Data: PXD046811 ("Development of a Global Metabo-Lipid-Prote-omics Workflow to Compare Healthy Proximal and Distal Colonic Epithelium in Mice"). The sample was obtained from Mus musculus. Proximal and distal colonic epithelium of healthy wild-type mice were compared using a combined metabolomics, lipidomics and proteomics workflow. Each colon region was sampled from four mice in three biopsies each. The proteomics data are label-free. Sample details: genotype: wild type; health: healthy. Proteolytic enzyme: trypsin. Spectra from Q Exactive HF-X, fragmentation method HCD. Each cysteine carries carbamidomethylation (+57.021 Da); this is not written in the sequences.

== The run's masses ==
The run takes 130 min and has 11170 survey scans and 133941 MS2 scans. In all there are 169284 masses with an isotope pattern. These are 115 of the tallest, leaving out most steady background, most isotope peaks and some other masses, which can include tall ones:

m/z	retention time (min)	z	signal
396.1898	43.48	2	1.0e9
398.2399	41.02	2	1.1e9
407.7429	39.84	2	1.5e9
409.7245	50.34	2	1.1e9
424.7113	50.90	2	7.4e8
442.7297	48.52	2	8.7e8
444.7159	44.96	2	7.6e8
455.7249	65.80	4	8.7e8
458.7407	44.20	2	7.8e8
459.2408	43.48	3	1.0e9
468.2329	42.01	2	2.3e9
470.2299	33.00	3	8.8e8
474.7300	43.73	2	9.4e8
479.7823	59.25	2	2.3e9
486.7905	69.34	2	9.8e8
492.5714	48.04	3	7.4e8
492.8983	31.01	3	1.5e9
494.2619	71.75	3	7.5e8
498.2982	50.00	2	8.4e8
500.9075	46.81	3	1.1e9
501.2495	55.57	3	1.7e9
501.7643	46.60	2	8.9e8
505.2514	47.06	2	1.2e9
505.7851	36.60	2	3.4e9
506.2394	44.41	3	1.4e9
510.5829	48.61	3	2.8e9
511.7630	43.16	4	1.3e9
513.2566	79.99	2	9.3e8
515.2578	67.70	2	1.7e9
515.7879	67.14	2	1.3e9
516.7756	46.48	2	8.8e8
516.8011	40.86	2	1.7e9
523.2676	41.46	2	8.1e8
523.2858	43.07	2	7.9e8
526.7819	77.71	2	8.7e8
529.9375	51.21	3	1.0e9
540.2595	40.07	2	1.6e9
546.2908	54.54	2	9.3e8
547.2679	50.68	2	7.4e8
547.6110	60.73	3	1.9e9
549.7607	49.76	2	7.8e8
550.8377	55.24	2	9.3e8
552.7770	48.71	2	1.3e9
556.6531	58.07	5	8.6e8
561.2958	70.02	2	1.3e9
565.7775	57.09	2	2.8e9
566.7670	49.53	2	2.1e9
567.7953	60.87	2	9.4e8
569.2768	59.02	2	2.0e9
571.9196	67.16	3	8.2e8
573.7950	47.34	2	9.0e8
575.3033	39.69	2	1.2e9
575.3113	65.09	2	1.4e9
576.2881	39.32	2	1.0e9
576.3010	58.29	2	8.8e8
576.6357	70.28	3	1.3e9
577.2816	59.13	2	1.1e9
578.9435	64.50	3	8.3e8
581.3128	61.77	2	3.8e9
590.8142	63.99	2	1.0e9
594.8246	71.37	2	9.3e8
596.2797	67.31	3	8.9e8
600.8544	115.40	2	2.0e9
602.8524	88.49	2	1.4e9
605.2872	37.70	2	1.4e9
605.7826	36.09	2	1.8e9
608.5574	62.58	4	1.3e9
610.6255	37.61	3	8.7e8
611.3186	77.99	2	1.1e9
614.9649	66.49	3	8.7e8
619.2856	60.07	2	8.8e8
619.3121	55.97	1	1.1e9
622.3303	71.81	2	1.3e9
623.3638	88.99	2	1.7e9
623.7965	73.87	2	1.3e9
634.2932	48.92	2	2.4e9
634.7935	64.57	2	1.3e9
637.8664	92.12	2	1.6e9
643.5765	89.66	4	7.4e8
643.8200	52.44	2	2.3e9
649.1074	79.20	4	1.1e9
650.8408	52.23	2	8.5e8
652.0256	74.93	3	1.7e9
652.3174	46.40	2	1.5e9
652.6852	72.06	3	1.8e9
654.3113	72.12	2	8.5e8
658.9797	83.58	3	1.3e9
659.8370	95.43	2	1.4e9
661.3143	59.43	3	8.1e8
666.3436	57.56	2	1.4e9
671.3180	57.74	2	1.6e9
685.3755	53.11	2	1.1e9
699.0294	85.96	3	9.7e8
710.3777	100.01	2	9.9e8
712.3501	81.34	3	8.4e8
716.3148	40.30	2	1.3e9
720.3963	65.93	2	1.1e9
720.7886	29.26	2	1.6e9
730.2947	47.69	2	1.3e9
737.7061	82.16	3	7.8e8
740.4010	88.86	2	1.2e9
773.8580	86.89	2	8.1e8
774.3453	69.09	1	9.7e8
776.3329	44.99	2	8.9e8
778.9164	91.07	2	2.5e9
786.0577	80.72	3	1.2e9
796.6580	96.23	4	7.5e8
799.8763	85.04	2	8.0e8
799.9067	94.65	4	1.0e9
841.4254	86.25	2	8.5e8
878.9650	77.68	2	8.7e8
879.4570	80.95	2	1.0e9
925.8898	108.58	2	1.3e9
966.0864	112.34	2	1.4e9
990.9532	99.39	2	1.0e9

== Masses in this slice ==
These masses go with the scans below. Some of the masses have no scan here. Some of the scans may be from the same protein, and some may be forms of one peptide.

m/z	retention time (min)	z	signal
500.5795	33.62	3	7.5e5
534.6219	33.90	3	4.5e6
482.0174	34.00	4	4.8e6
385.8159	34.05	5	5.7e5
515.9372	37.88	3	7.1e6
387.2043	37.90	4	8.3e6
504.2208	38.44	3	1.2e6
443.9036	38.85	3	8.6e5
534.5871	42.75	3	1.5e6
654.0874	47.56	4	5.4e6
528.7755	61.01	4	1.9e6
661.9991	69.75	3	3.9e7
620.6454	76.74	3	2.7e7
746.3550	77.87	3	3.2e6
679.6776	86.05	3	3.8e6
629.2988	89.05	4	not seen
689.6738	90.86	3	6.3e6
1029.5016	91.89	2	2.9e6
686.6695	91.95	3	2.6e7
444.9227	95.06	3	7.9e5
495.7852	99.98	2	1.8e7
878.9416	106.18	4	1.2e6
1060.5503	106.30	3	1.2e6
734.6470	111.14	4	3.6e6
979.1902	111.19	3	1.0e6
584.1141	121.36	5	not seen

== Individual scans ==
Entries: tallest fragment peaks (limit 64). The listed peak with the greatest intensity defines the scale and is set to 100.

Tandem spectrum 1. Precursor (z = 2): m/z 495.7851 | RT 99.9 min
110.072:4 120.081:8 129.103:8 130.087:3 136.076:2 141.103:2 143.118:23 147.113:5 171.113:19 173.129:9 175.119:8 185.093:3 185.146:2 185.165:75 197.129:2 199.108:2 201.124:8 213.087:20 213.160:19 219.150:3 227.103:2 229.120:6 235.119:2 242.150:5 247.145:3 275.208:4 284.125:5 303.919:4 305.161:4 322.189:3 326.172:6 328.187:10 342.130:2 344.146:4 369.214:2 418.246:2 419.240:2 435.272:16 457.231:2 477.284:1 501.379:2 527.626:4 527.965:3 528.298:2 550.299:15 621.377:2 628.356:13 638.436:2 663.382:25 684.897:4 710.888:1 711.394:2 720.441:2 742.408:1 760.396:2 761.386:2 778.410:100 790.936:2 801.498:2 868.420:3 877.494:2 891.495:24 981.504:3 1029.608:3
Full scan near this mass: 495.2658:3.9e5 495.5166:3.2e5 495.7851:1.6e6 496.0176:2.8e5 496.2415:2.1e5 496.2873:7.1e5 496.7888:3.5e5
Ions assigned: 175.119 is y1 +R; 322.189 is y2 +F; 435.272 is y3 +L; 550.299 is y4 +D; 663.382 is y5 +L; 778.410 is y6 +D; 891.495 is y7 +L; 213.160 is b2 +VL; 328.187 is b3 +D; 305.161 is y2-NH3; 418.246 is y3-NH3; 760.396 is y6-H2O; 761.386 is y6-NH3; 185.165 is a2; 201.124 is internal-LD-CO; 229.120 is internal-LD; 344.146 is internal-DLD; 457.231 is internal-LDLD; 120.081 is immonium F
ID: VLDLDLFR [0.99]
From: Serine--tRNA ligase, cytoplasmic (Sars1, P26638)

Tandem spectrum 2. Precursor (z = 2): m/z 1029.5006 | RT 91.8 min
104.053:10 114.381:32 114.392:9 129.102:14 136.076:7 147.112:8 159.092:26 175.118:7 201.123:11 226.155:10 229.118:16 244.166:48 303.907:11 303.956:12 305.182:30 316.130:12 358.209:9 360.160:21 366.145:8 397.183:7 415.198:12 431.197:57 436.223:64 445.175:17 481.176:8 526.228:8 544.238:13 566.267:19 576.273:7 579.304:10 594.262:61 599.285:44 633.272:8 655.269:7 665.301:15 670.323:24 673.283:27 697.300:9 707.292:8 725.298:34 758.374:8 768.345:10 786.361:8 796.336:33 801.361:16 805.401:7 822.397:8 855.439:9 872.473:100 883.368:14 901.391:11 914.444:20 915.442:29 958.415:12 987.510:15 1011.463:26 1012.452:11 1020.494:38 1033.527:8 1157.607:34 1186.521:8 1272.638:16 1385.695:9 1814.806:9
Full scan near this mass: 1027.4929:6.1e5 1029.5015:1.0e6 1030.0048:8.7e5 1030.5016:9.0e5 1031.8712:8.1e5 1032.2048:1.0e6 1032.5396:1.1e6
Ions assigned: 147.112 is y1 +K; 244.166 is y2 +P; 358.209 is y3 +N; 872.473 is y7; 987.510 is y8 +D; 1157.607 is y10 +GL; 579.304 is y10++; 1272.638 is y11 +D; 1385.695 is y12 +L; 822.397 is y14++ +EE; 915.442 is y15++ +W; 229.118 is b2 +EV; 415.198 is b3 +W; 544.238 is b4 +E; 673.283 is b5 +E; 786.361 is b6 +L; 901.391 is b7 +D; 958.415 is b8 +G; 1186.521 is b10 +LD; 1814.806 is b15; 129.102 is y1-H2O; 226.155 is y2-H2O; 855.439 is y7-NH3; 397.183 is b3-H2O; 526.228 is b4-H2O; 655.269 is b5-H2O; 768.345 is b6-H2O; 201.123 is a2; 758.374 is a6; 1020.494 is parent-H2O++; 316.130 is internal-WE; 159.092 is immonium W
ID: EVWEELDGLDPNRFNPK [0.99]
From: Nucleobindin-1 (Nucb1, Q02819)

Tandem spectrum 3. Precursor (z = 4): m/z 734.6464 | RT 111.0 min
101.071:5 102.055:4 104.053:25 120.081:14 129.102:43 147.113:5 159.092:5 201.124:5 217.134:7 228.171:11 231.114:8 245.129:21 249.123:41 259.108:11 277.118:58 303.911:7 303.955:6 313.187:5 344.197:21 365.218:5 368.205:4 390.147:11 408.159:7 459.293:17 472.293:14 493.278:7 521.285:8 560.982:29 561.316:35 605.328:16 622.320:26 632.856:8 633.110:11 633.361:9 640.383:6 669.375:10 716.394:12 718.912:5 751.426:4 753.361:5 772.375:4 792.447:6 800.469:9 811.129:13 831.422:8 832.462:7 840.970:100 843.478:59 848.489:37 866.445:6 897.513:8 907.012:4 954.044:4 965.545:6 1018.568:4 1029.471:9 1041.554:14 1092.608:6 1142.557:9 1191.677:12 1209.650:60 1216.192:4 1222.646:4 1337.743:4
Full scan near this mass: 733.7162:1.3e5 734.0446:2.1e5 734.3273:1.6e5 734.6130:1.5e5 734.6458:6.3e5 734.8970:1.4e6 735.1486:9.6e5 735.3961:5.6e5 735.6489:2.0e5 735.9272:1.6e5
Ions assigned: 147.113 is y1 +K; 459.293 is y4 +PSK; 716.394 is y6 +QE; 831.422 is y7 +D; 1041.554 is y9 +PI; 521.285 is y9++; 1209.650 is y11 +PA; 605.328 is y11++; 1337.743 is y12 +K; 669.375 is y12++; 718.912 is y13++ +V; 792.447 is y14++ +F; 840.970 is y15++ +P; 560.982 is y15+++; 897.513 is y16++ +I; 1018.568 is y18++ +EL; 1216.192 is y22++; 811.129 is y22+++; 843.478 is y23+++ +P; 632.856 is y23++++; 277.118 is b2 +EF; 408.159 is b3 +M; 772.375 is b7; 1029.471 is b9 +QE; 1142.557 is b10 +L; 129.102 is y1-H2O; 832.462 is y15-NH3++; 259.108 is b2-H2O; 390.147 is b3-H2O; 102.055 is a1; 249.123 is a2; 217.134 is internal-PF-CO; 228.171 is internal-VK; 245.129 is internal-PF; 313.187 is internal-PSK; 344.197 is internal-PFV; 365.218 is internal-PPGL; 472.293 is internal-PFVK; 493.278 is internal-PPGLQ; 622.320 is internal-PPGLQE; 640.383 is internal-PFVKPA; 101.071 is immonium Q; 104.053 is immonium M; 120.081 is immonium F; 561.316 is y15+++ isotope; 633.110 is y23++++ isotope; 633.361 is y23++++ 2nd isotope
ID: EFMPPGLQELIPFVKPAPIDQEPSKK [0.99]
From: Serine--tRNA ligase, cytoplasmic (Sars1, P26638)

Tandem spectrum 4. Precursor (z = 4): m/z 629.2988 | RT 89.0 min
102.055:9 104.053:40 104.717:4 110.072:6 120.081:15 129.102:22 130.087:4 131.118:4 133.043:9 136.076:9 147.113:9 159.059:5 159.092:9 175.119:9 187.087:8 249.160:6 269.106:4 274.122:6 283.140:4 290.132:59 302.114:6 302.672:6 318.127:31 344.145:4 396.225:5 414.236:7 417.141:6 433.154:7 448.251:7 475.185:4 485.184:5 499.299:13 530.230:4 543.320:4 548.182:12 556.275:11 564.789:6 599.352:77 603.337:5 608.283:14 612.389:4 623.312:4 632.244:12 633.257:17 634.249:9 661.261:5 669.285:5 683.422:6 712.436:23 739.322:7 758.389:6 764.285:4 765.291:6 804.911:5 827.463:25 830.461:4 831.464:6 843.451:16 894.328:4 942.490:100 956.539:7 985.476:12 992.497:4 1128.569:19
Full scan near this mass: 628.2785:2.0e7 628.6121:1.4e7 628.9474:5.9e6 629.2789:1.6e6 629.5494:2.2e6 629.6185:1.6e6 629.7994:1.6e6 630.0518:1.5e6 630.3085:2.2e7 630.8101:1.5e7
Ions assigned: 175.119 is y1 +R; 448.251 is y4 +ATT; 608.283 is y5 +C; 739.322 is y6 +M; 623.312 is b10++; 187.087 is b3-H2O++; 102.055 is immonium E; 104.053 is immonium M; 110.072 is immonium H; 120.081 is immonium F; 133.043 is immonium C(cam)
ID: KMMDKVEFVHMLNATMCATTR [0.90]
From: Serine--tRNA ligase, cytoplasmic (Sars1, P26638)

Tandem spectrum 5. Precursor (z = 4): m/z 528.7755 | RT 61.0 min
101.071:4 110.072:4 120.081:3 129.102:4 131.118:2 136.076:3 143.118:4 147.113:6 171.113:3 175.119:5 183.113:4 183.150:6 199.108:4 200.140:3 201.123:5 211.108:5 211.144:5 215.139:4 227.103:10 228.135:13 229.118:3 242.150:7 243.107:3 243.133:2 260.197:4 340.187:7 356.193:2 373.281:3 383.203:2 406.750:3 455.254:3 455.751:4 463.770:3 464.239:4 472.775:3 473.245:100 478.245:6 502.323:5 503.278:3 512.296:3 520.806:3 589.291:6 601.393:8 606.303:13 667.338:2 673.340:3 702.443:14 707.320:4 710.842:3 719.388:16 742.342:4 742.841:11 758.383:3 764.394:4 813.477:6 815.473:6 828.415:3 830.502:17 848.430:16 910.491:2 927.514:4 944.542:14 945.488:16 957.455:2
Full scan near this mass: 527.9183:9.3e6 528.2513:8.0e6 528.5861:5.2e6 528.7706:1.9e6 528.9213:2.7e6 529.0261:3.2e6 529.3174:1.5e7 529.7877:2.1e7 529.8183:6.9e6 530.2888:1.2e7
Ions assigned: 147.113 is y1 +K; 758.383 is y5; 243.133 is b2 +LE; 129.102 is y1-H2O; 215.139 is a2; 101.071 is immonium Q; 110.072 is immonium H; 136.076 is immonium Y
ID: LEAYHTQTTPLVEYYRK [0.60]
From: Adenylate kinase 2, mitochondrial (Ak2, Q9WTP6), if the peptide is right
Probably co-isolated: INQTVEILK, charge 2, m/z 529.32; its peaks: 228.135 is b2; 260.197 is y2; 356.193 is b3; 373.281 is y3; 502.323 is y4; 601.393 is y5; 702.443 is y6; 830.502 is y7; 944.542 is y8

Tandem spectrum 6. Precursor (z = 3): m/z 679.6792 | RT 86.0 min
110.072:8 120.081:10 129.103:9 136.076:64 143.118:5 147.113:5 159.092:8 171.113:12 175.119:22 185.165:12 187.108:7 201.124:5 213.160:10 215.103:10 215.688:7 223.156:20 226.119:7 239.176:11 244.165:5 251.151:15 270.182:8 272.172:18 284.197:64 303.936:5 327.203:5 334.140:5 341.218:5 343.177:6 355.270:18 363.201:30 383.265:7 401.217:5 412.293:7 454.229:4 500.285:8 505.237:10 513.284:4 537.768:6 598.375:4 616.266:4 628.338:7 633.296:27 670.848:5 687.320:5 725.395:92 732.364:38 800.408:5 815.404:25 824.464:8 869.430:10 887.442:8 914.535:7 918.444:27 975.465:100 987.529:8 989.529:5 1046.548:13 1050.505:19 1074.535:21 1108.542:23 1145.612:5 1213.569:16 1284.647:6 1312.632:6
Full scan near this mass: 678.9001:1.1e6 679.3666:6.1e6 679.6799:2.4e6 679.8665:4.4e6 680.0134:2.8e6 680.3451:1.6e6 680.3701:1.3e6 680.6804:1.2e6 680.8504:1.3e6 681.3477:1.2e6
Ions assigned: 175.119 is y1 +R; 272.172 is y2 +P; 401.217 is y3 +E; 500.285 is y4 +V; 628.338 is y5 +Q; 725.395 is y6 +P; 363.201 is y6++; 824.464 is y7 +V; 987.529 is y8 +Y; 687.320 is b6; 800.408 is b7 +L; 887.442 is b8 +S; 1050.505 is b9 +Y; 1213.569 is b10 +Y; 1312.632 is b11 +V; 869.430 is b8-H2O; 1284.647 is a11; 454.229 is internal-PQVE; 136.076 is immonium Y
ID: ARECGLLSYYVPQVEPR [0.99]
From: Small ribosomal subunit protein mS40 (Mrps18b, Q99N84)
Probably co-isolated: LGLVGWVQNTDR, charge 2, m/z 679.36; its peaks: 171.113 is b2; 284.197 is b3; 383.265 is b4; 505.237 is y4; 633.296 is y5; 732.364 is y6; 918.444 is y7; 975.465 is y8; 1074.535 is y9

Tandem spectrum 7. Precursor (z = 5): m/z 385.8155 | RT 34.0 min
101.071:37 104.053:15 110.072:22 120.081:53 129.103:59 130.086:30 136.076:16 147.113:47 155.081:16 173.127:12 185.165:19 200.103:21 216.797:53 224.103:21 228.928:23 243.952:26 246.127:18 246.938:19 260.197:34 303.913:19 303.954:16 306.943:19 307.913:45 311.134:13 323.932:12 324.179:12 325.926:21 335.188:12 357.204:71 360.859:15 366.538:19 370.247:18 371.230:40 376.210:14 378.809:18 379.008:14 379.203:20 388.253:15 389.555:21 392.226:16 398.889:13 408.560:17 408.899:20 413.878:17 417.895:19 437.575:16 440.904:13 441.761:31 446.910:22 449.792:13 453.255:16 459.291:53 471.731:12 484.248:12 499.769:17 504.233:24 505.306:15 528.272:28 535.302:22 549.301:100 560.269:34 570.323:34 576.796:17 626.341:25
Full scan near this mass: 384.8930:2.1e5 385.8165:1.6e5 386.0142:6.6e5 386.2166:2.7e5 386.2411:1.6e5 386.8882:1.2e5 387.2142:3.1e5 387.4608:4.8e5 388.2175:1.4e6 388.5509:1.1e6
Ions assigned: 147.113 is y1 +K; 260.197 is y2 +L; 388.253 is y3 +Q; 459.291 is y4 +A; 560.269 is b4; 499.769 is b8++; 549.301 is b9++ +V; 366.538 is b9+++; 398.889 is b10+++ +P; 626.341 is b11++ +G; 417.895 is b11+++; 446.910 is b12+++ +S; 129.103 is y1-H2O; 130.086 is y1-NH3; 370.247 is y3-H2O; 371.230 is y3-NH3; 570.323 is y5-NH3; 357.204 is y7-H2O++; 101.071 is immonium Q; 110.072 is immonium H
ID: HREHPKVNVPGSQAQLK [0.99]
From: Nucleobindin-1 (Nucb1, Q02819)

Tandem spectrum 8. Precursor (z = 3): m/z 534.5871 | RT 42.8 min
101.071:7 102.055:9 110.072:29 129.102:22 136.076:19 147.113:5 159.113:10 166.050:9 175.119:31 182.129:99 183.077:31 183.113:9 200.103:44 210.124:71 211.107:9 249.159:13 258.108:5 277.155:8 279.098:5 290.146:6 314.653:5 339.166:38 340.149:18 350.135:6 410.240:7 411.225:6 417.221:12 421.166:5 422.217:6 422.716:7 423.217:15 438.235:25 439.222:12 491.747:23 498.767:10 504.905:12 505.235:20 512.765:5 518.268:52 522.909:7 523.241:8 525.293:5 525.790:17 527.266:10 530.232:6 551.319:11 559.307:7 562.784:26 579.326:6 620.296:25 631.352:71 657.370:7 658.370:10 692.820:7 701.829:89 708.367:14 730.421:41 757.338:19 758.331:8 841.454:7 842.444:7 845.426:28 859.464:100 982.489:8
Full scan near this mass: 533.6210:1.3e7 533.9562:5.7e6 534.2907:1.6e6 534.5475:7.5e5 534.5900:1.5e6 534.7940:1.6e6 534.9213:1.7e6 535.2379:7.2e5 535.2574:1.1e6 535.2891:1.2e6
Ions assigned: 175.119 is y1 +R; 579.326 is y4 +EFK; 708.367 is y5 +E; 845.426 is y6 +H; 423.217 is y6++; 982.489 is y7 +H; 491.747 is y7++; 527.266 is y8++ +A; 562.784 is y9++ +A; 620.296 is y10++ +D; 701.829 is y11++ +Y; 200.103 is b2 +AQ; 692.820 is y11-H2O++; 183.077 is b2-NH3; 258.108 is internal-DAA; 350.135 is internal-YDA; 101.071 is immonium Q; 102.055 is immonium E; 110.072 is immonium H; 136.076 is immonium Y
ID: AQYDAAHHEEFKR [0.99]
From: Nucleobindin-1 (Nucb1, Q02819)

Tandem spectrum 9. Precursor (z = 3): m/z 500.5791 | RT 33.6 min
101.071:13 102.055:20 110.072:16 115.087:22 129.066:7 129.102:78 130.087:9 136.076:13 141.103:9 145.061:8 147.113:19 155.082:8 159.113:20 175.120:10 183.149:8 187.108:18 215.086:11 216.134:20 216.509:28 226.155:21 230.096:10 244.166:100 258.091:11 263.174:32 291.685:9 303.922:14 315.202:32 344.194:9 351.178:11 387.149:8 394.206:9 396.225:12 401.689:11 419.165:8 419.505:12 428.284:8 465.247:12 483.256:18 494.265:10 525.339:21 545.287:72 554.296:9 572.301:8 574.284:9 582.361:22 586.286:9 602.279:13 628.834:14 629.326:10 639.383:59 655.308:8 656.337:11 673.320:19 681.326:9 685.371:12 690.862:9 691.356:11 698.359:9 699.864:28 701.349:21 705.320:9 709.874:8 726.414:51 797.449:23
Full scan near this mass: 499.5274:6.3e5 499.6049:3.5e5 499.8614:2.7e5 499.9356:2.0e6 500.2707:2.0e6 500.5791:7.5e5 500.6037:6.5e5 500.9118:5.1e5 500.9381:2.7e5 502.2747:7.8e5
Ions assigned: 175.120 is y1 +R; 545.287 is y4 +PIC; 705.320 is y5 +C; 401.689 is y6++ +P; 698.359 is b7; 681.326 is b7-NH3; 574.284 is b11-H2O++
ID: NNKVAGNPCPICR [0.90]
From: Small ribosomal subunit protein mS40 (Mrps18b, Q99N84)
Probably co-isolated: VSKQEEASGGPLAPK, charge 3, m/z 499.94; its peaks: 147.113 is y1; 187.108 is b2; 244.166 is y2; 315.202 is b3; 525.339 is y5; 572.301 is b5; 582.361 is y6; 639.383 is y7; 701.349 is b6; 726.414 is y8; 797.449 is y9

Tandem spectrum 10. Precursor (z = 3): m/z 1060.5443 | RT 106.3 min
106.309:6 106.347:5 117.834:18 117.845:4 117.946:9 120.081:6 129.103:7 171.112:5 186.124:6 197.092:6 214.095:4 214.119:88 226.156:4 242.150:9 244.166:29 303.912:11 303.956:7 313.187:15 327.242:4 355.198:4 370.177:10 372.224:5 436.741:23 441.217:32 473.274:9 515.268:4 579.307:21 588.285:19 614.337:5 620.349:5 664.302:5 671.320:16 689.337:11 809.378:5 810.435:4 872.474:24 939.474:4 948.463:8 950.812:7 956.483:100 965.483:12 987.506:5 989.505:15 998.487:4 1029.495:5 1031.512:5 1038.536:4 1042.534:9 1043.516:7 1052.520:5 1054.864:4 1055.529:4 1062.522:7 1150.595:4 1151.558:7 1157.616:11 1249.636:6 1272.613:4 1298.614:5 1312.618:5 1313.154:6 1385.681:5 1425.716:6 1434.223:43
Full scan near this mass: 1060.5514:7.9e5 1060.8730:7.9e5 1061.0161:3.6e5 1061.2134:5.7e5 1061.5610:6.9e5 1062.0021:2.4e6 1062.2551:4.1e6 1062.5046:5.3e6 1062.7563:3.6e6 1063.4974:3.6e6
Compared with scan 2, the neutral mass is about 1121.62 Da heavier. Recurring here: that scan's y2, y7, y8, y10 and y10++.
Ions assigned: 244.166 is y2 +PK; 872.474 is y7; 436.741 is y7++; 987.506 is y8 +D; 1157.616 is y10 +GL; 579.307 is y10++; 1029.495 is y17++; 1249.636 is y21++; 1385.681 is y24++ +GSQ; 1434.223 is y25++ +P; 956.483 is y25+++; 989.505 is y26+++ +V; 214.119 is b2 +VN; 313.187 is b3 +V; 129.103 is y1-H2O; 226.156 is y2-H2O; 1425.716 is y25-NH3++; 197.092 is b2-NH3; 1031.512 is b19-H2O++; 186.124 is a2; 1054.864 is parent-NH3+++; 171.112 is internal-GL; 242.150 is internal-QL; 120.081 is immonium F
ID: VNVPGSQAQLKEVWEELDGLDPNRFNPK [0.90]
From: Nucleobindin-1 (Nucb1, Q02819)

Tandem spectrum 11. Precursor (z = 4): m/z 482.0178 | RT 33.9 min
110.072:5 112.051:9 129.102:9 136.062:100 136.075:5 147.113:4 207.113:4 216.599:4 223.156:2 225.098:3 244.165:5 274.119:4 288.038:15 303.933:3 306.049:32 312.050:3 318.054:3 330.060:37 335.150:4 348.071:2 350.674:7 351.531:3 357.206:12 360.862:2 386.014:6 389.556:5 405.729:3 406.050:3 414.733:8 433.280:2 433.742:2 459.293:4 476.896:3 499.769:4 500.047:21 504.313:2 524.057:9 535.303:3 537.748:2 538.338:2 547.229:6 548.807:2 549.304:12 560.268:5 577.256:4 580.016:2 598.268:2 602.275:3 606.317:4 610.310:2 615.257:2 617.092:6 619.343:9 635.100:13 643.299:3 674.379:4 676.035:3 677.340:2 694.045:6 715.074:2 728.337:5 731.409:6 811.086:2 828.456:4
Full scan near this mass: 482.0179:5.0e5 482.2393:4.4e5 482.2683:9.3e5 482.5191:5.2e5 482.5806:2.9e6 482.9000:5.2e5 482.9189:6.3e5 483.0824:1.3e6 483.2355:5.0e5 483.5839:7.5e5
Same neutral mass as scan 7, in a different charge state and at about the same time. Recurring here: that scan's b4, b8++, b9++, y1 and y4.
Ions assigned: 147.113 is y1 +K; 459.293 is y4 +AQL; 674.379 is y6 +SQ; 731.409 is y7 +G; 828.456 is y8 +P; 414.733 is y8++; 560.268 is b4; 499.769 is b8++; 549.304 is b9++ +V; 129.102 is y1-H2O; 357.206 is y7-H2O++; 405.729 is y8-H2O++; 433.742 is b7-H2O++; 110.072 is immonium H
ID: HREHPKVNVPGSQAQLK [0.90]
From: Nucleobindin-1 (Nucb1, Q02819)

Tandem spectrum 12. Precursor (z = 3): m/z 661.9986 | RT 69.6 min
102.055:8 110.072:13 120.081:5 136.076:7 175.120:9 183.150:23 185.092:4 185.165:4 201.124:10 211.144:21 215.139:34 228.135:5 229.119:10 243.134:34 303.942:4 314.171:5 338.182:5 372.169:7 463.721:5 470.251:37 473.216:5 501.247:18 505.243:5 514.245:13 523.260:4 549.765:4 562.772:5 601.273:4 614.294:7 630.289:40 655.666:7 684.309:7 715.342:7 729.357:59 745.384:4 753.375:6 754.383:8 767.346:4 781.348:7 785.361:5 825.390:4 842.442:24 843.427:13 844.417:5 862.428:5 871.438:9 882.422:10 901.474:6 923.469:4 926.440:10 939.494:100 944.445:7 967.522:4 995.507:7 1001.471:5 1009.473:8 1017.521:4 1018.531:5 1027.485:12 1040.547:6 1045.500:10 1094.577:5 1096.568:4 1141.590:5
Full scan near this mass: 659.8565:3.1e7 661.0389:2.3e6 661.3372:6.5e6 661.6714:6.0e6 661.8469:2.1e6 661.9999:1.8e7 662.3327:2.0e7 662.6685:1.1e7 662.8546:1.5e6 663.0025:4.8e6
Ions assigned: 175.120 is y1 +R; 338.182 is y2 +Y; 501.247 is y3 +Y; 630.289 is y4 +E; 729.357 is y5 +V; 842.442 is y6 +L; 939.494 is y7 +P; 470.251 is y7++; 1040.547 is y8 +T; 1141.590 is y9 +T; 754.383 is y12++ +HTQ; 871.438 is y14++ +AY; 243.134 is b2 +LE; 314.171 is b3 +A; 614.294 is b5 +YH; 715.342 is b6 +T; 944.445 is b8 +QT; 1045.500 is b9 +T; 745.384 is y12-H2O++; 862.428 is y14-H2O++; 825.390 is b7-H2O; 926.440 is b8-H2O; 463.721 is b8-H2O++; 1027.485 is b9-H2O; 514.245 is b9-H2O++; 562.772 is b10-H2O++; 215.139 is a2; 183.150 is internal-PL-CO; 201.124 is internal-VE-CO; 211.144 is internal-PL; 229.119 is internal-VE; 372.169 is internal-AYH; 473.216 is internal-AYHT; 102.055 is immonium E; 110.072 is immonium H; 136.076 is immonium Y
ID: LEAYHTQTTPLVEYYR [0.99]
From: Adenylate kinase 2, mitochondrial (Ak2, Q9WTP6)

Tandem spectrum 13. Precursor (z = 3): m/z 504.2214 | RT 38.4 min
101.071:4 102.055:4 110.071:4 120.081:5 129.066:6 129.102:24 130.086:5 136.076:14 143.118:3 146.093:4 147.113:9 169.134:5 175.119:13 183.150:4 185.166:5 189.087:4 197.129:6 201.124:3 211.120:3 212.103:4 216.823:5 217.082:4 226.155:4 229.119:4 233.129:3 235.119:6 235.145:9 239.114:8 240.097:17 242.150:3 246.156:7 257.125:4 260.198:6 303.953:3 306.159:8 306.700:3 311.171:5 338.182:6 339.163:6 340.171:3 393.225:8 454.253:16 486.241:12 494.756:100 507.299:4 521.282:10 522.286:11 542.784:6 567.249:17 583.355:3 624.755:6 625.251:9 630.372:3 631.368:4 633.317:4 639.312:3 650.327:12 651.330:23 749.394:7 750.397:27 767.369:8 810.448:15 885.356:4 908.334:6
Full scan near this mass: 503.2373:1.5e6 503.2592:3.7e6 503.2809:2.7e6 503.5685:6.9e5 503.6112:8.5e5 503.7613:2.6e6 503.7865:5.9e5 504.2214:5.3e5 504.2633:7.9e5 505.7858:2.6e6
Ions assigned: 175.119 is y1 +R; 306.159 is y2 +M; 908.334 is y7; 567.249 is y9++ +PK; 624.755 is y10++ +D; 235.145 is a2; 102.055 is immonium E; 136.076 is immonium Y; 625.251 is y10++ isotope
ID: VYDPKNEEDDMR [0.90]
From: Nucleobindin-1 (Nucb1, Q02819)
Probably co-isolated: QQVEQFAR, charge 2, m/z 503.26; its peaks: 246.156 is y2; 257.125 is b2; 393.225 is y3; 521.282 is y4; 650.327 is y5; 749.394 is y6

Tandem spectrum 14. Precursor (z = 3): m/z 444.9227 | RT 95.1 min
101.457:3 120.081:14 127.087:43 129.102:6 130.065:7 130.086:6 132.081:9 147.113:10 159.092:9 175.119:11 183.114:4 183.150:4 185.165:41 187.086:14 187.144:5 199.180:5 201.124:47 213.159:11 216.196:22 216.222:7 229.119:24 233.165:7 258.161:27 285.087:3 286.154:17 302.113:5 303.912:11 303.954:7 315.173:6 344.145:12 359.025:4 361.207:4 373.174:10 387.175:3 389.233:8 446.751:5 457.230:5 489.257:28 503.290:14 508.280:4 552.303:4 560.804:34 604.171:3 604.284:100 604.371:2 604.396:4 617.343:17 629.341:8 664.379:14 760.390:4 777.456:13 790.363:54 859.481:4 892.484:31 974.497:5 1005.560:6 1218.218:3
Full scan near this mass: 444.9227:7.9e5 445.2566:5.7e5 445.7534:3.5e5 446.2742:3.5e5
Compared with scan 1, the neutral mass is about 342.19 Da heavier. The peaks in common include scan 1's b2. Shifted by that mass: that scan's y2 to 664.379 (y5 here), y3 to 777.456 (y6 here), y4 to 892.484 (y7 here), y5 to 1005.560 (y8 here).
Ions assigned: 147.113 is y1 +K; 361.207 is y3 +VD; 664.379 is y5 +FR; 777.456 is y6 +L; 389.233 is y6++; 892.484 is y7 +D; 446.751 is y7++; 1005.560 is y8 +L; 503.290 is y8++; 560.804 is y9++ +D; 617.343 is y10++ +L; 213.159 is b2 +VL; 129.102 is y1-H2O; 130.086 is y1-NH3; 185.165 is a2; 344.145 is internal-DLD; 457.230 is internal-LDLD; 120.081 is immonium F
ID: VLDLDLFRVDK [0.99]
From: Serine--tRNA ligase, cytoplasmic (Sars1, P26638)

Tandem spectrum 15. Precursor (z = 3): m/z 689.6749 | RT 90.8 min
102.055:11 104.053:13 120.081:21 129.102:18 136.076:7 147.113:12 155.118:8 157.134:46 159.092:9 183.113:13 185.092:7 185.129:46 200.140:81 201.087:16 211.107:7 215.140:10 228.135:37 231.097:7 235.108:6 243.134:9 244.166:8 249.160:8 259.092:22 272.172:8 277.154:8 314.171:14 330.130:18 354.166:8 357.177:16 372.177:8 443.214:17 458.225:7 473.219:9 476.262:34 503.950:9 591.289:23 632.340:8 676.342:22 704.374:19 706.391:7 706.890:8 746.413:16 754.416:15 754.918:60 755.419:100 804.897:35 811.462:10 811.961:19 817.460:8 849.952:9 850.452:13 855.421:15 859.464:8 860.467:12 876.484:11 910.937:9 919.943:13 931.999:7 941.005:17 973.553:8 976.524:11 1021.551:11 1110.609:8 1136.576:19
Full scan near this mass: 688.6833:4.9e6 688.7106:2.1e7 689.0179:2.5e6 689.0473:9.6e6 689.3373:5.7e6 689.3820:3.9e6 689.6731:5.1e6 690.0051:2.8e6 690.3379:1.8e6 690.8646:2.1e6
Ions assigned: 272.172 is y2 +PR; 476.262 is y4 +GF; 591.289 is y5 +D; 704.374 is y6 +L; 817.460 is y7 +L; 1021.551 is y9 +GF; 1136.576 is y10 +N[+0.9840]; 804.897 is y14++; 855.421 is y15++ +T; 919.943 is y16++ +E; 228.135 is b2 +NL; 357.177 is b3 +E; 458.225 is b4 +T; 910.937 is y16-H2O++; 211.107 is b2-NH3; 200.140 is a2; 473.219 is internal-PSCK; 102.055 is immonium E; 120.081 is immonium F
ID: NLETPSCKN[+0.9840]GFLLDGFPR with an M+1 precursor [0.90]
From: Adenylate kinase 2, mitochondrial (Ak2, Q9WTP6)

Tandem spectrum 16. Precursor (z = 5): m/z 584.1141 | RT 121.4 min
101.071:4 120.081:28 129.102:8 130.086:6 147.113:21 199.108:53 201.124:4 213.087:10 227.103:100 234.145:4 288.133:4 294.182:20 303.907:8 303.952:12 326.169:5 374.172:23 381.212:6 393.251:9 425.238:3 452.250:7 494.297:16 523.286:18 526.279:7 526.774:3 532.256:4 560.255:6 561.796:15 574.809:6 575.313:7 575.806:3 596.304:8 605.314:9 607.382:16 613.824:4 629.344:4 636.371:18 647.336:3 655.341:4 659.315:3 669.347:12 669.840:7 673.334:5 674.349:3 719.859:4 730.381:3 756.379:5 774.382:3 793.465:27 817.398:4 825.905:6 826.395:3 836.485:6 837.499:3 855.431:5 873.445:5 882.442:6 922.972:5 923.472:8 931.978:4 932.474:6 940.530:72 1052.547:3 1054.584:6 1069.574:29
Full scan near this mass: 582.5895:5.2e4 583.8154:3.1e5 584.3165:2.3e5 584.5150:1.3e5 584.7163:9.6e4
Ions assigned: 147.113 is y1 +K; 234.145 is y2 +S; 381.212 is y3 +F; 452.250 is y4 +A; 523.286 is y5 +A; 636.371 is y6 +L; 836.485 is y8 +SI; 1054.584 is y10 +FA; 526.279 is b9++; 561.796 is b10++ +A; 605.314 is b11++ +S; 669.347 is b12++ +Q; 719.859 is b13++ +T; 825.905 is b15++ +PD; 882.442 is b16++ +I; 931.978 is b17++ +V; 129.102 is y1-H2O; 130.086 is y1-NH3; 596.304 is b11-H2O++; 817.398 is b15-NH3++; 873.445 is b16-H2O++; 922.972 is b17-H2O++; 923.472 is b17-NH3++; 326.169 is internal-PDI; 425.238 is internal-PDIV; 101.071 is immonium Q; 120.081 is immonium F; 932.474 is b17++ isotope
ID: KRGIHCAIDASQTPDIVFASILAAFSK [0.99]
From: Adenylate kinase 2, mitochondrial (Ak2, Q9WTP6)

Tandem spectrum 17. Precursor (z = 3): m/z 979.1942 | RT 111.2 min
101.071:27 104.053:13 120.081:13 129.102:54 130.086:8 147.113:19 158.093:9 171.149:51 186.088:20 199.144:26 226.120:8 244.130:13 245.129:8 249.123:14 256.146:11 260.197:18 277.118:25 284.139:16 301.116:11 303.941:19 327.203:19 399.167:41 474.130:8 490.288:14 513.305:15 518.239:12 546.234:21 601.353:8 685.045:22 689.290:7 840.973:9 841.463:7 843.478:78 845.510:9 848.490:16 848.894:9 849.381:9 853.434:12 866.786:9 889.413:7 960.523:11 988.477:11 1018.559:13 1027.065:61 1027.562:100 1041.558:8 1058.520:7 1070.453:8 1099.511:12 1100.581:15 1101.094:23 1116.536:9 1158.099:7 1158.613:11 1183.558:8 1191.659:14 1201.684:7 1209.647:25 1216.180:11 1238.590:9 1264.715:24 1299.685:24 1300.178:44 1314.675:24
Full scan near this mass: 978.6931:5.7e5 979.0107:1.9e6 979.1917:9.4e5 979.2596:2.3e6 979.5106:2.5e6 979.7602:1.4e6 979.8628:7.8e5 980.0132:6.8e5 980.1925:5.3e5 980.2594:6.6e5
Same neutral mass as scan 3, in a different charge state and at about the same time. Shared peaks include that scan's b2, y1, y9, y11, y15++, y22++ and y23+++.
Ions assigned: 147.113 is y1 +K; 1041.558 is y9; 1209.647 is y11 +PA; 840.973 is y15++; 1216.180 is y22++; 1264.715 is y23++ +P; 843.478 is y23+++; 277.118 is b2 +EF; 129.102 is y1-H2O; 130.086 is y1-NH3; 249.123 is a2; 101.071 is immonium Q; 104.053 is immonium M; 120.081 is immonium F
ID: EFMPPGLQELIPFVKPAPIDQEPSKK [0.90]
From: Serine--tRNA ligase, cytoplasmic (Sars1, P26638)

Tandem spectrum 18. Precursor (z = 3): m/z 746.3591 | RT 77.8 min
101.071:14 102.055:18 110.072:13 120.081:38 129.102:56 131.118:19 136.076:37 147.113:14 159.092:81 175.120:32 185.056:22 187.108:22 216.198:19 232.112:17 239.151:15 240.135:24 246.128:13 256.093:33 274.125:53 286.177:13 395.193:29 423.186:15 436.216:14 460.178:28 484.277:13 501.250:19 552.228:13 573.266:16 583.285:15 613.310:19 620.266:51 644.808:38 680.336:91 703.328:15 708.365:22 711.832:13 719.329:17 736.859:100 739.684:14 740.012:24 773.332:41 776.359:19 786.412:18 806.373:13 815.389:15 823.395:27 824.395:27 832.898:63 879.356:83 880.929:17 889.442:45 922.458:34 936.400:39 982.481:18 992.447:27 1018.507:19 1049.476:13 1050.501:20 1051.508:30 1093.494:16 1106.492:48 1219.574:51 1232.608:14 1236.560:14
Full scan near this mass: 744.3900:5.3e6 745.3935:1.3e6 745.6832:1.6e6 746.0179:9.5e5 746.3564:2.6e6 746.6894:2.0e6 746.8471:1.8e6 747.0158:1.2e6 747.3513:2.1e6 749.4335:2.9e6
Ions assigned: 175.120 is y1 +R; 436.216 is y4 +SSS; 583.285 is y5 +F; 680.336 is y6 +P; 711.832 is y12++; 776.359 is y13++ +E; 832.898 is y14++ +L; 889.442 is y15++ +I; 982.481 is y16++ +W; 460.178 is b4; 573.266 is b5 +I; 815.389 is b7 +LE; 703.328 is y12-NH3++; 824.395 is y14-NH3++; 880.929 is y15-NH3++; 185.056 is b2-H2O; 256.093 is b3-H2O; 484.277 is internal-ILEQ; 101.071 is immonium Q; 102.055 is immonium E; 120.081 is immonium F; 159.092 is immonium W
ID: DSAWILEQEDKNQPFSSSR [0.90]
From: Poly(A) RNA polymerase, mitochondrial (Mtpap, Q9D0D3)
Probably co-isolated: LCLNICVGESGDR, charge 2, m/z 746.85; its peaks: 274.125 is b2; 501.250 is b4; 620.266 is y6; 719.329 is y7; 992.447 is y9; 1106.492 is y10; 1219.574 is y11

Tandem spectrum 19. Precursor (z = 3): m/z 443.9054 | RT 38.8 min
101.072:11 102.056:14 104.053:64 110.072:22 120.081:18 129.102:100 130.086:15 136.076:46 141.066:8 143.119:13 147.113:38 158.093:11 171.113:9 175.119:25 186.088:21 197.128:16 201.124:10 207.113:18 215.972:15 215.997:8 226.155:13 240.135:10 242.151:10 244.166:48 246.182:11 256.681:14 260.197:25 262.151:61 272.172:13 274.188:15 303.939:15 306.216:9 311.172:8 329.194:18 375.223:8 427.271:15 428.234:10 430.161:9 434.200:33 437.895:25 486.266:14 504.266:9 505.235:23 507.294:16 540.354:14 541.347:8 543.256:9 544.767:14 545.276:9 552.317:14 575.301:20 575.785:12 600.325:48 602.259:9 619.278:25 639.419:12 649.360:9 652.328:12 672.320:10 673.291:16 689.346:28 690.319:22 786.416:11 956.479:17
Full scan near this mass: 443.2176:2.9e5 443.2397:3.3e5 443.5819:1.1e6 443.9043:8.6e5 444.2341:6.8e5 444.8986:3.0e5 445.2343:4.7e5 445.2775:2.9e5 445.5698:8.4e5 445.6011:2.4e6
Ions assigned: 147.113 is y1 +K; 260.197 is y2 +I; 375.223 is y3 +D; 504.266 is y4 +E; 575.301 is y5 +A; 689.346 is y6 +N; 129.102 is y1-H2O; 130.086 is y1-NH3; 672.320 is y6-NH3; 240.135 is b2-H2O; 552.317 is b5-H2O; 102.056 is a1; 101.072 is immonium Q
ID: EKLQAANAEDIK [0.99]
From: Nucleobindin-1 (Nucb1, Q02819)
Probably co-isolated: GKQLIVANAGDSR, charge 3, m/z 443.58; its peaks: 175.119 is y1; 262.151 is y2; 434.200 is y4; 505.235 is y5; 619.278 is y6; 639.419 is b6; 690.319 is y7

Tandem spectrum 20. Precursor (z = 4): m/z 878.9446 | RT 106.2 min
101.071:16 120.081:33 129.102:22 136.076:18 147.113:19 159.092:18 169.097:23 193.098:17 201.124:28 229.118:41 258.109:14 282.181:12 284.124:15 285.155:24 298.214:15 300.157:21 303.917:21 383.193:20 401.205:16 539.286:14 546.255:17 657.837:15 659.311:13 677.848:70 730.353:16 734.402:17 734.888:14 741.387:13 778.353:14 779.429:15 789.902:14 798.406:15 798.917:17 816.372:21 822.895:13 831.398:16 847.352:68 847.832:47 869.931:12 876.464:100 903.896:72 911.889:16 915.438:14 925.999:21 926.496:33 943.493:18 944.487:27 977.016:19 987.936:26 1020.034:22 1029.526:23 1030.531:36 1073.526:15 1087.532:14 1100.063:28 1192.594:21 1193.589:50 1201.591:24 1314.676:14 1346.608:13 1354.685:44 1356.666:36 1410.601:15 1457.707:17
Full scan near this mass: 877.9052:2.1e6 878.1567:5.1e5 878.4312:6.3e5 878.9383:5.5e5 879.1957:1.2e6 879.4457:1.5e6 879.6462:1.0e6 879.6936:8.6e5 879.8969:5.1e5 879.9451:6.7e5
Ions assigned: 1087.532 is y11; 1354.685 is y14 +PGL; 677.848 is y14++; 734.402 is y15++ +L; 798.406 is y16++ +Q; 876.464 is y18++ +GV; 925.999 is y19++ +V; 1020.034 is y21++ +ST; 1100.063 is y22++ +C; 659.311 is b5; 730.353 is b6 +A; 831.398 is b7 +T; 944.487 is b8 +I; 1073.526 is b9 +E; 1201.591 is b10 +Q; 1314.676 is b11 +L; 657.837 is b11++; 789.902 is y16-NH3++; 822.895 is b14-H2O++; 285.155 is internal-GVQ; 101.071 is immonium Q; 120.081 is immonium F; 159.092 is immonium W; 926.496 is y19++ isotope
ID: KSEQWATIEQLCSTVGVQLPGLHEFGAVGGSAR [0.90]
From: Nuclear protein localization protein 4 homolog (Nploc4, P60670)

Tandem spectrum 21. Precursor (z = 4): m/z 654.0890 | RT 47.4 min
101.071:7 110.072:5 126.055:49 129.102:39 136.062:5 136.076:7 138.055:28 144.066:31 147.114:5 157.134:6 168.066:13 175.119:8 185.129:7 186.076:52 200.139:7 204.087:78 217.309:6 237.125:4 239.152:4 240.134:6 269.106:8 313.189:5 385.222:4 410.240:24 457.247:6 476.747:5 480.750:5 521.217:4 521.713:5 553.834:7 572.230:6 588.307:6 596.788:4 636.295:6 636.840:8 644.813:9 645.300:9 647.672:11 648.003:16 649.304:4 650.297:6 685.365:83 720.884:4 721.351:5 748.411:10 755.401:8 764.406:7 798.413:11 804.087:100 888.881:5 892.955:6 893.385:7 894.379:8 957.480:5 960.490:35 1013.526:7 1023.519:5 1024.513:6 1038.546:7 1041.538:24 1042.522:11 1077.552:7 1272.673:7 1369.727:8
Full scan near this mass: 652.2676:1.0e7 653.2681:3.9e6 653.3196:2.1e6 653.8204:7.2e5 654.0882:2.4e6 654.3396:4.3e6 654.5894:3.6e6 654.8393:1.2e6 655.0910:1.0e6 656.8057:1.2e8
Ions assigned: 175.119 is y1 +R; 748.411 is y6; 960.490 is y8 +PD; 480.750 is y8++; 588.307 is y10++ +SK; 1272.673 is y11 +P; 636.840 is y11++; 1369.727 is y12 +P; 685.365 is y12++; 457.247 is y12+++; 720.884 is y13++ +A; 764.406 is y14++ +S; 892.955 is y16++ +EQ; 1013.526 is y18++ +LQ; 1077.552 is y19++ +Q; 385.222 is b3 +KQQ; 755.401 is b6 +LQE; 1041.538 is b9 +QSA; 239.152 is b2-H2O; 240.134 is b2-NH3; 476.747 is b8-H2O++; 1023.519 is b9-H2O; 1024.513 is b9-NH3; 138.055 is ox HexNAc fragment; 144.066 is ox HexNAc fragment; 168.066 is ox HexNAc-2H2O; 186.076 is ox HexNAc-H2O; 204.087 is ox HexNAc; 804.087 is Y0+++; 313.189 is internal-PSK; 410.240 is internal-PPSK; 101.071 is immonium Q
ID: KQQLQEQSAPPSKPDGQLQFR with O-linked sugar of composition HexNAc1 (+203.079 Da); the site is not settled [0.90]
From: Nucleobindin-1 (Nucb1, Q02819)

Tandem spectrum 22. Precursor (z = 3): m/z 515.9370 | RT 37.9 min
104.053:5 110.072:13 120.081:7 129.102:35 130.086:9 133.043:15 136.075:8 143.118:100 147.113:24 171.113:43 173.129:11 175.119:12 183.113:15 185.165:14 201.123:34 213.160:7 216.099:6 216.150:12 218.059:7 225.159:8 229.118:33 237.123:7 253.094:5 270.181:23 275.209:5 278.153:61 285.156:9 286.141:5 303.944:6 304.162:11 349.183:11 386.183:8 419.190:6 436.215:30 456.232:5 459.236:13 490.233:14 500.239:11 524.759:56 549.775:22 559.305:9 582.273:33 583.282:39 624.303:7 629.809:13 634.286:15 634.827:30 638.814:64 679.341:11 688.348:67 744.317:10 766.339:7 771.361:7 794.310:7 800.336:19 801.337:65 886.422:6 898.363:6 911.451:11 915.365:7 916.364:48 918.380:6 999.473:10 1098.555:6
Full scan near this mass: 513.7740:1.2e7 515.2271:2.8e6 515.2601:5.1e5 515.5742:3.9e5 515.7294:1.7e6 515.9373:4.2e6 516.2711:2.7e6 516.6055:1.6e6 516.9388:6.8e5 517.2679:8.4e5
Ions assigned: 147.113 is y1 +K; 278.153 is y2 +M; 490.233 is y4 +PD; 911.451 is y8; 456.232 is y8++; 524.759 is y9++ +H; 582.273 is y10++ +D; 638.814 is y11++ +L; 688.348 is y12++ +V; 459.236 is y12+++; 171.113 is b2 +GL; 270.181 is b3 +V; 634.827 is b12++; 129.102 is y1-H2O; 130.086 is y1-NH3; 629.809 is y11-H2O++; 679.341 is y12-H2O++; 143.118 is a2; 185.165 is internal-LV-CO; 213.160 is internal-LV; 253.094 is internal-DH; 104.053 is immonium M; 110.072 is immonium H
ID: GLVLDHGARHPDMK [0.99]
From: T-complex protein 1 subunit zeta (Cct6a, P80317)
Probably co-isolated: LDGCFSSSR, charge 2, m/z 514.73; its peaks: 175.119 is y1; 229.118 is b2; 286.141 is b3; 349.183 is y3; 436.215 is y4; 583.282 is y5; 800.336 is y7; 915.365 is y8

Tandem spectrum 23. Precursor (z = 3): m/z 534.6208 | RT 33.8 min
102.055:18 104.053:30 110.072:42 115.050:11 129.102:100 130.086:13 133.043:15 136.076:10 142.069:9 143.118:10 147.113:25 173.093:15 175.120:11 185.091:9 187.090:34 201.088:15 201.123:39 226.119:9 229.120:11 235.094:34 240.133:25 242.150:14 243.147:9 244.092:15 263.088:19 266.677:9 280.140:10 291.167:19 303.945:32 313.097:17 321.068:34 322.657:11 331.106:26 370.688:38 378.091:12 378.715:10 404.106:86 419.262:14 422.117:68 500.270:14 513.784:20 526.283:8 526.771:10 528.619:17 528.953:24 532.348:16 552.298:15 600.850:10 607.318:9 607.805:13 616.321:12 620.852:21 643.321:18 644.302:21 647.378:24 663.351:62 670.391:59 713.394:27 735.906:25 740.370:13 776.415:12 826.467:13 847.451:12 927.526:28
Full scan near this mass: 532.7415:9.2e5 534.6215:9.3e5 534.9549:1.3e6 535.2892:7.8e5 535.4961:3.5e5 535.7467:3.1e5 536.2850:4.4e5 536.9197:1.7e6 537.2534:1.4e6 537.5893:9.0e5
Relative to scan 19, this peptide measures about 272.15 Da heavier. Recurring here: that scan's y1. Moved by the same mass: scan 19's y2 to 532.348 (y5 here), y3 to 647.378 (y6 here), y4 to 776.415 (y7 here), y5 to 847.451 (y8 here).
Ions assigned: 147.113 is y1 +K; 291.167 is y3 +SG; 419.262 is y4 +K; 532.348 is y5 +I; 266.677 is y5++; 647.378 is y6 +D; 776.415 is y7 +E; 847.451 is y8 +A; 616.321 is y12++; 129.102 is y1-H2O; 130.086 is y1-NH3; 607.318 is y12-H2O++; 607.805 is y12-NH3++; 240.133 is b2-H2O; 102.055 is a1; 528.619 is parent-H2O+++; 528.953 is parent-NH3+++
ID: EKLQAANAEDIKSGK [0.99]
From: Nucleobindin-1 (Nucb1, Q02819)

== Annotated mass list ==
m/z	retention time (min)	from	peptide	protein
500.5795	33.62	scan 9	NNKVAGNPCPICR	Mrps18b
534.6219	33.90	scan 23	EKLQAANAEDIKSGK	Nucb1
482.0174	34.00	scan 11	HREHPKVNVPGSQAQLK	Nucb1
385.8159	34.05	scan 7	HREHPKVNVPGSQAQLK	Nucb1
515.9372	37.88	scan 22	GLVLDHGARHPDMK	Cct6a
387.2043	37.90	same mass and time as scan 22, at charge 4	GLVLDHGARHPDMK	Cct6a
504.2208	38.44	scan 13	VYDPKNEEDDMR	Nucb1
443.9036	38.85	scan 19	EKLQAANAEDIK	Nucb1
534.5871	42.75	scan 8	AQYDAAHHEEFKR	Nucb1
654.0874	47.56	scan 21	KQQLQEQSAPPSKPDGQLQFR and O-linked sugar of composition HexNAc1 (+203.079 Da), position not fixed by the fragments	Nucb1
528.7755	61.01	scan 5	LEAYHTQTTPLVEYYRK (uncertain)	Ak2, if the peptide is right
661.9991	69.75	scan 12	LEAYHTQTTPLVEYYR	Ak2
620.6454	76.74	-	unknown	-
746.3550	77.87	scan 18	DSAWILEQEDKNQPFSSSR	Mtpap
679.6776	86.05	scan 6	ARECGLLSYYVPQVEPR	Mrps18b
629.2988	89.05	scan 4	KMMDKVEFVHMLNATMCATTR	Sars1
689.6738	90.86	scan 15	NLETPSCKN[+0.9840]GFLLDGFPR with an M+1 precursor	Ak2
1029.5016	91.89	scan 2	EVWEELDGLDPNRFNPK	Nucb1
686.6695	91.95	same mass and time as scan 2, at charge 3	EVWEELDGLDPNRFNPK	Nucb1
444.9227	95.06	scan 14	VLDLDLFRVDK	Sars1
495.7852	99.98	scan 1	VLDLDLFR	Sars1
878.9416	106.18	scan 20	KSEQWATIEQLCSTVGVQLPGLHEFGAVGGSAR	Nploc4
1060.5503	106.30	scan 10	VNVPGSQAQLKEVWEELDGLDPNRFNPK	Nucb1
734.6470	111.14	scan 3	EFMPPGLQELIPFVKPAPIDQEPSKK	Sars1
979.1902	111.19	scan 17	EFMPPGLQELIPFVKPAPIDQEPSKK	Sars1
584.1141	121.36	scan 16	KRGIHCAIDASQTPDIVFASILAAFSK	Ak2

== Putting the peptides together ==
- Scans 1, 3, 4, 14 and 17: 4 peptides of Serine--tRNA ligase, cytoplasmic (Sars1, P26638). These scans cover residues 2-12, 415-435 and 458-483 of its 512 residues.
- Scans 2, 7, 8, 10, 11, 13, 19, 21 and 23: 8 peptides of Nucleobindin-1 (Nucb1, Q02819). These scans cover residues 69-83, 165-177, 212-245, 275-286 and 399-419 of its 459 residues.
- Scans 6 and 9: 2 peptides of Small ribosomal subunit protein mS40 (Mrps18b, Q99N84). These scans cover residues 95-107 and 155-171 of its 254 residues.
- Scans 12, 15 and 16: 3 peptides of Adenylate kinase 2, mitochondrial (Ak2, Q9WTP6). These scans cover residues 86-103 and 187-229 of its 239 residues. Scan 5 may belong here too.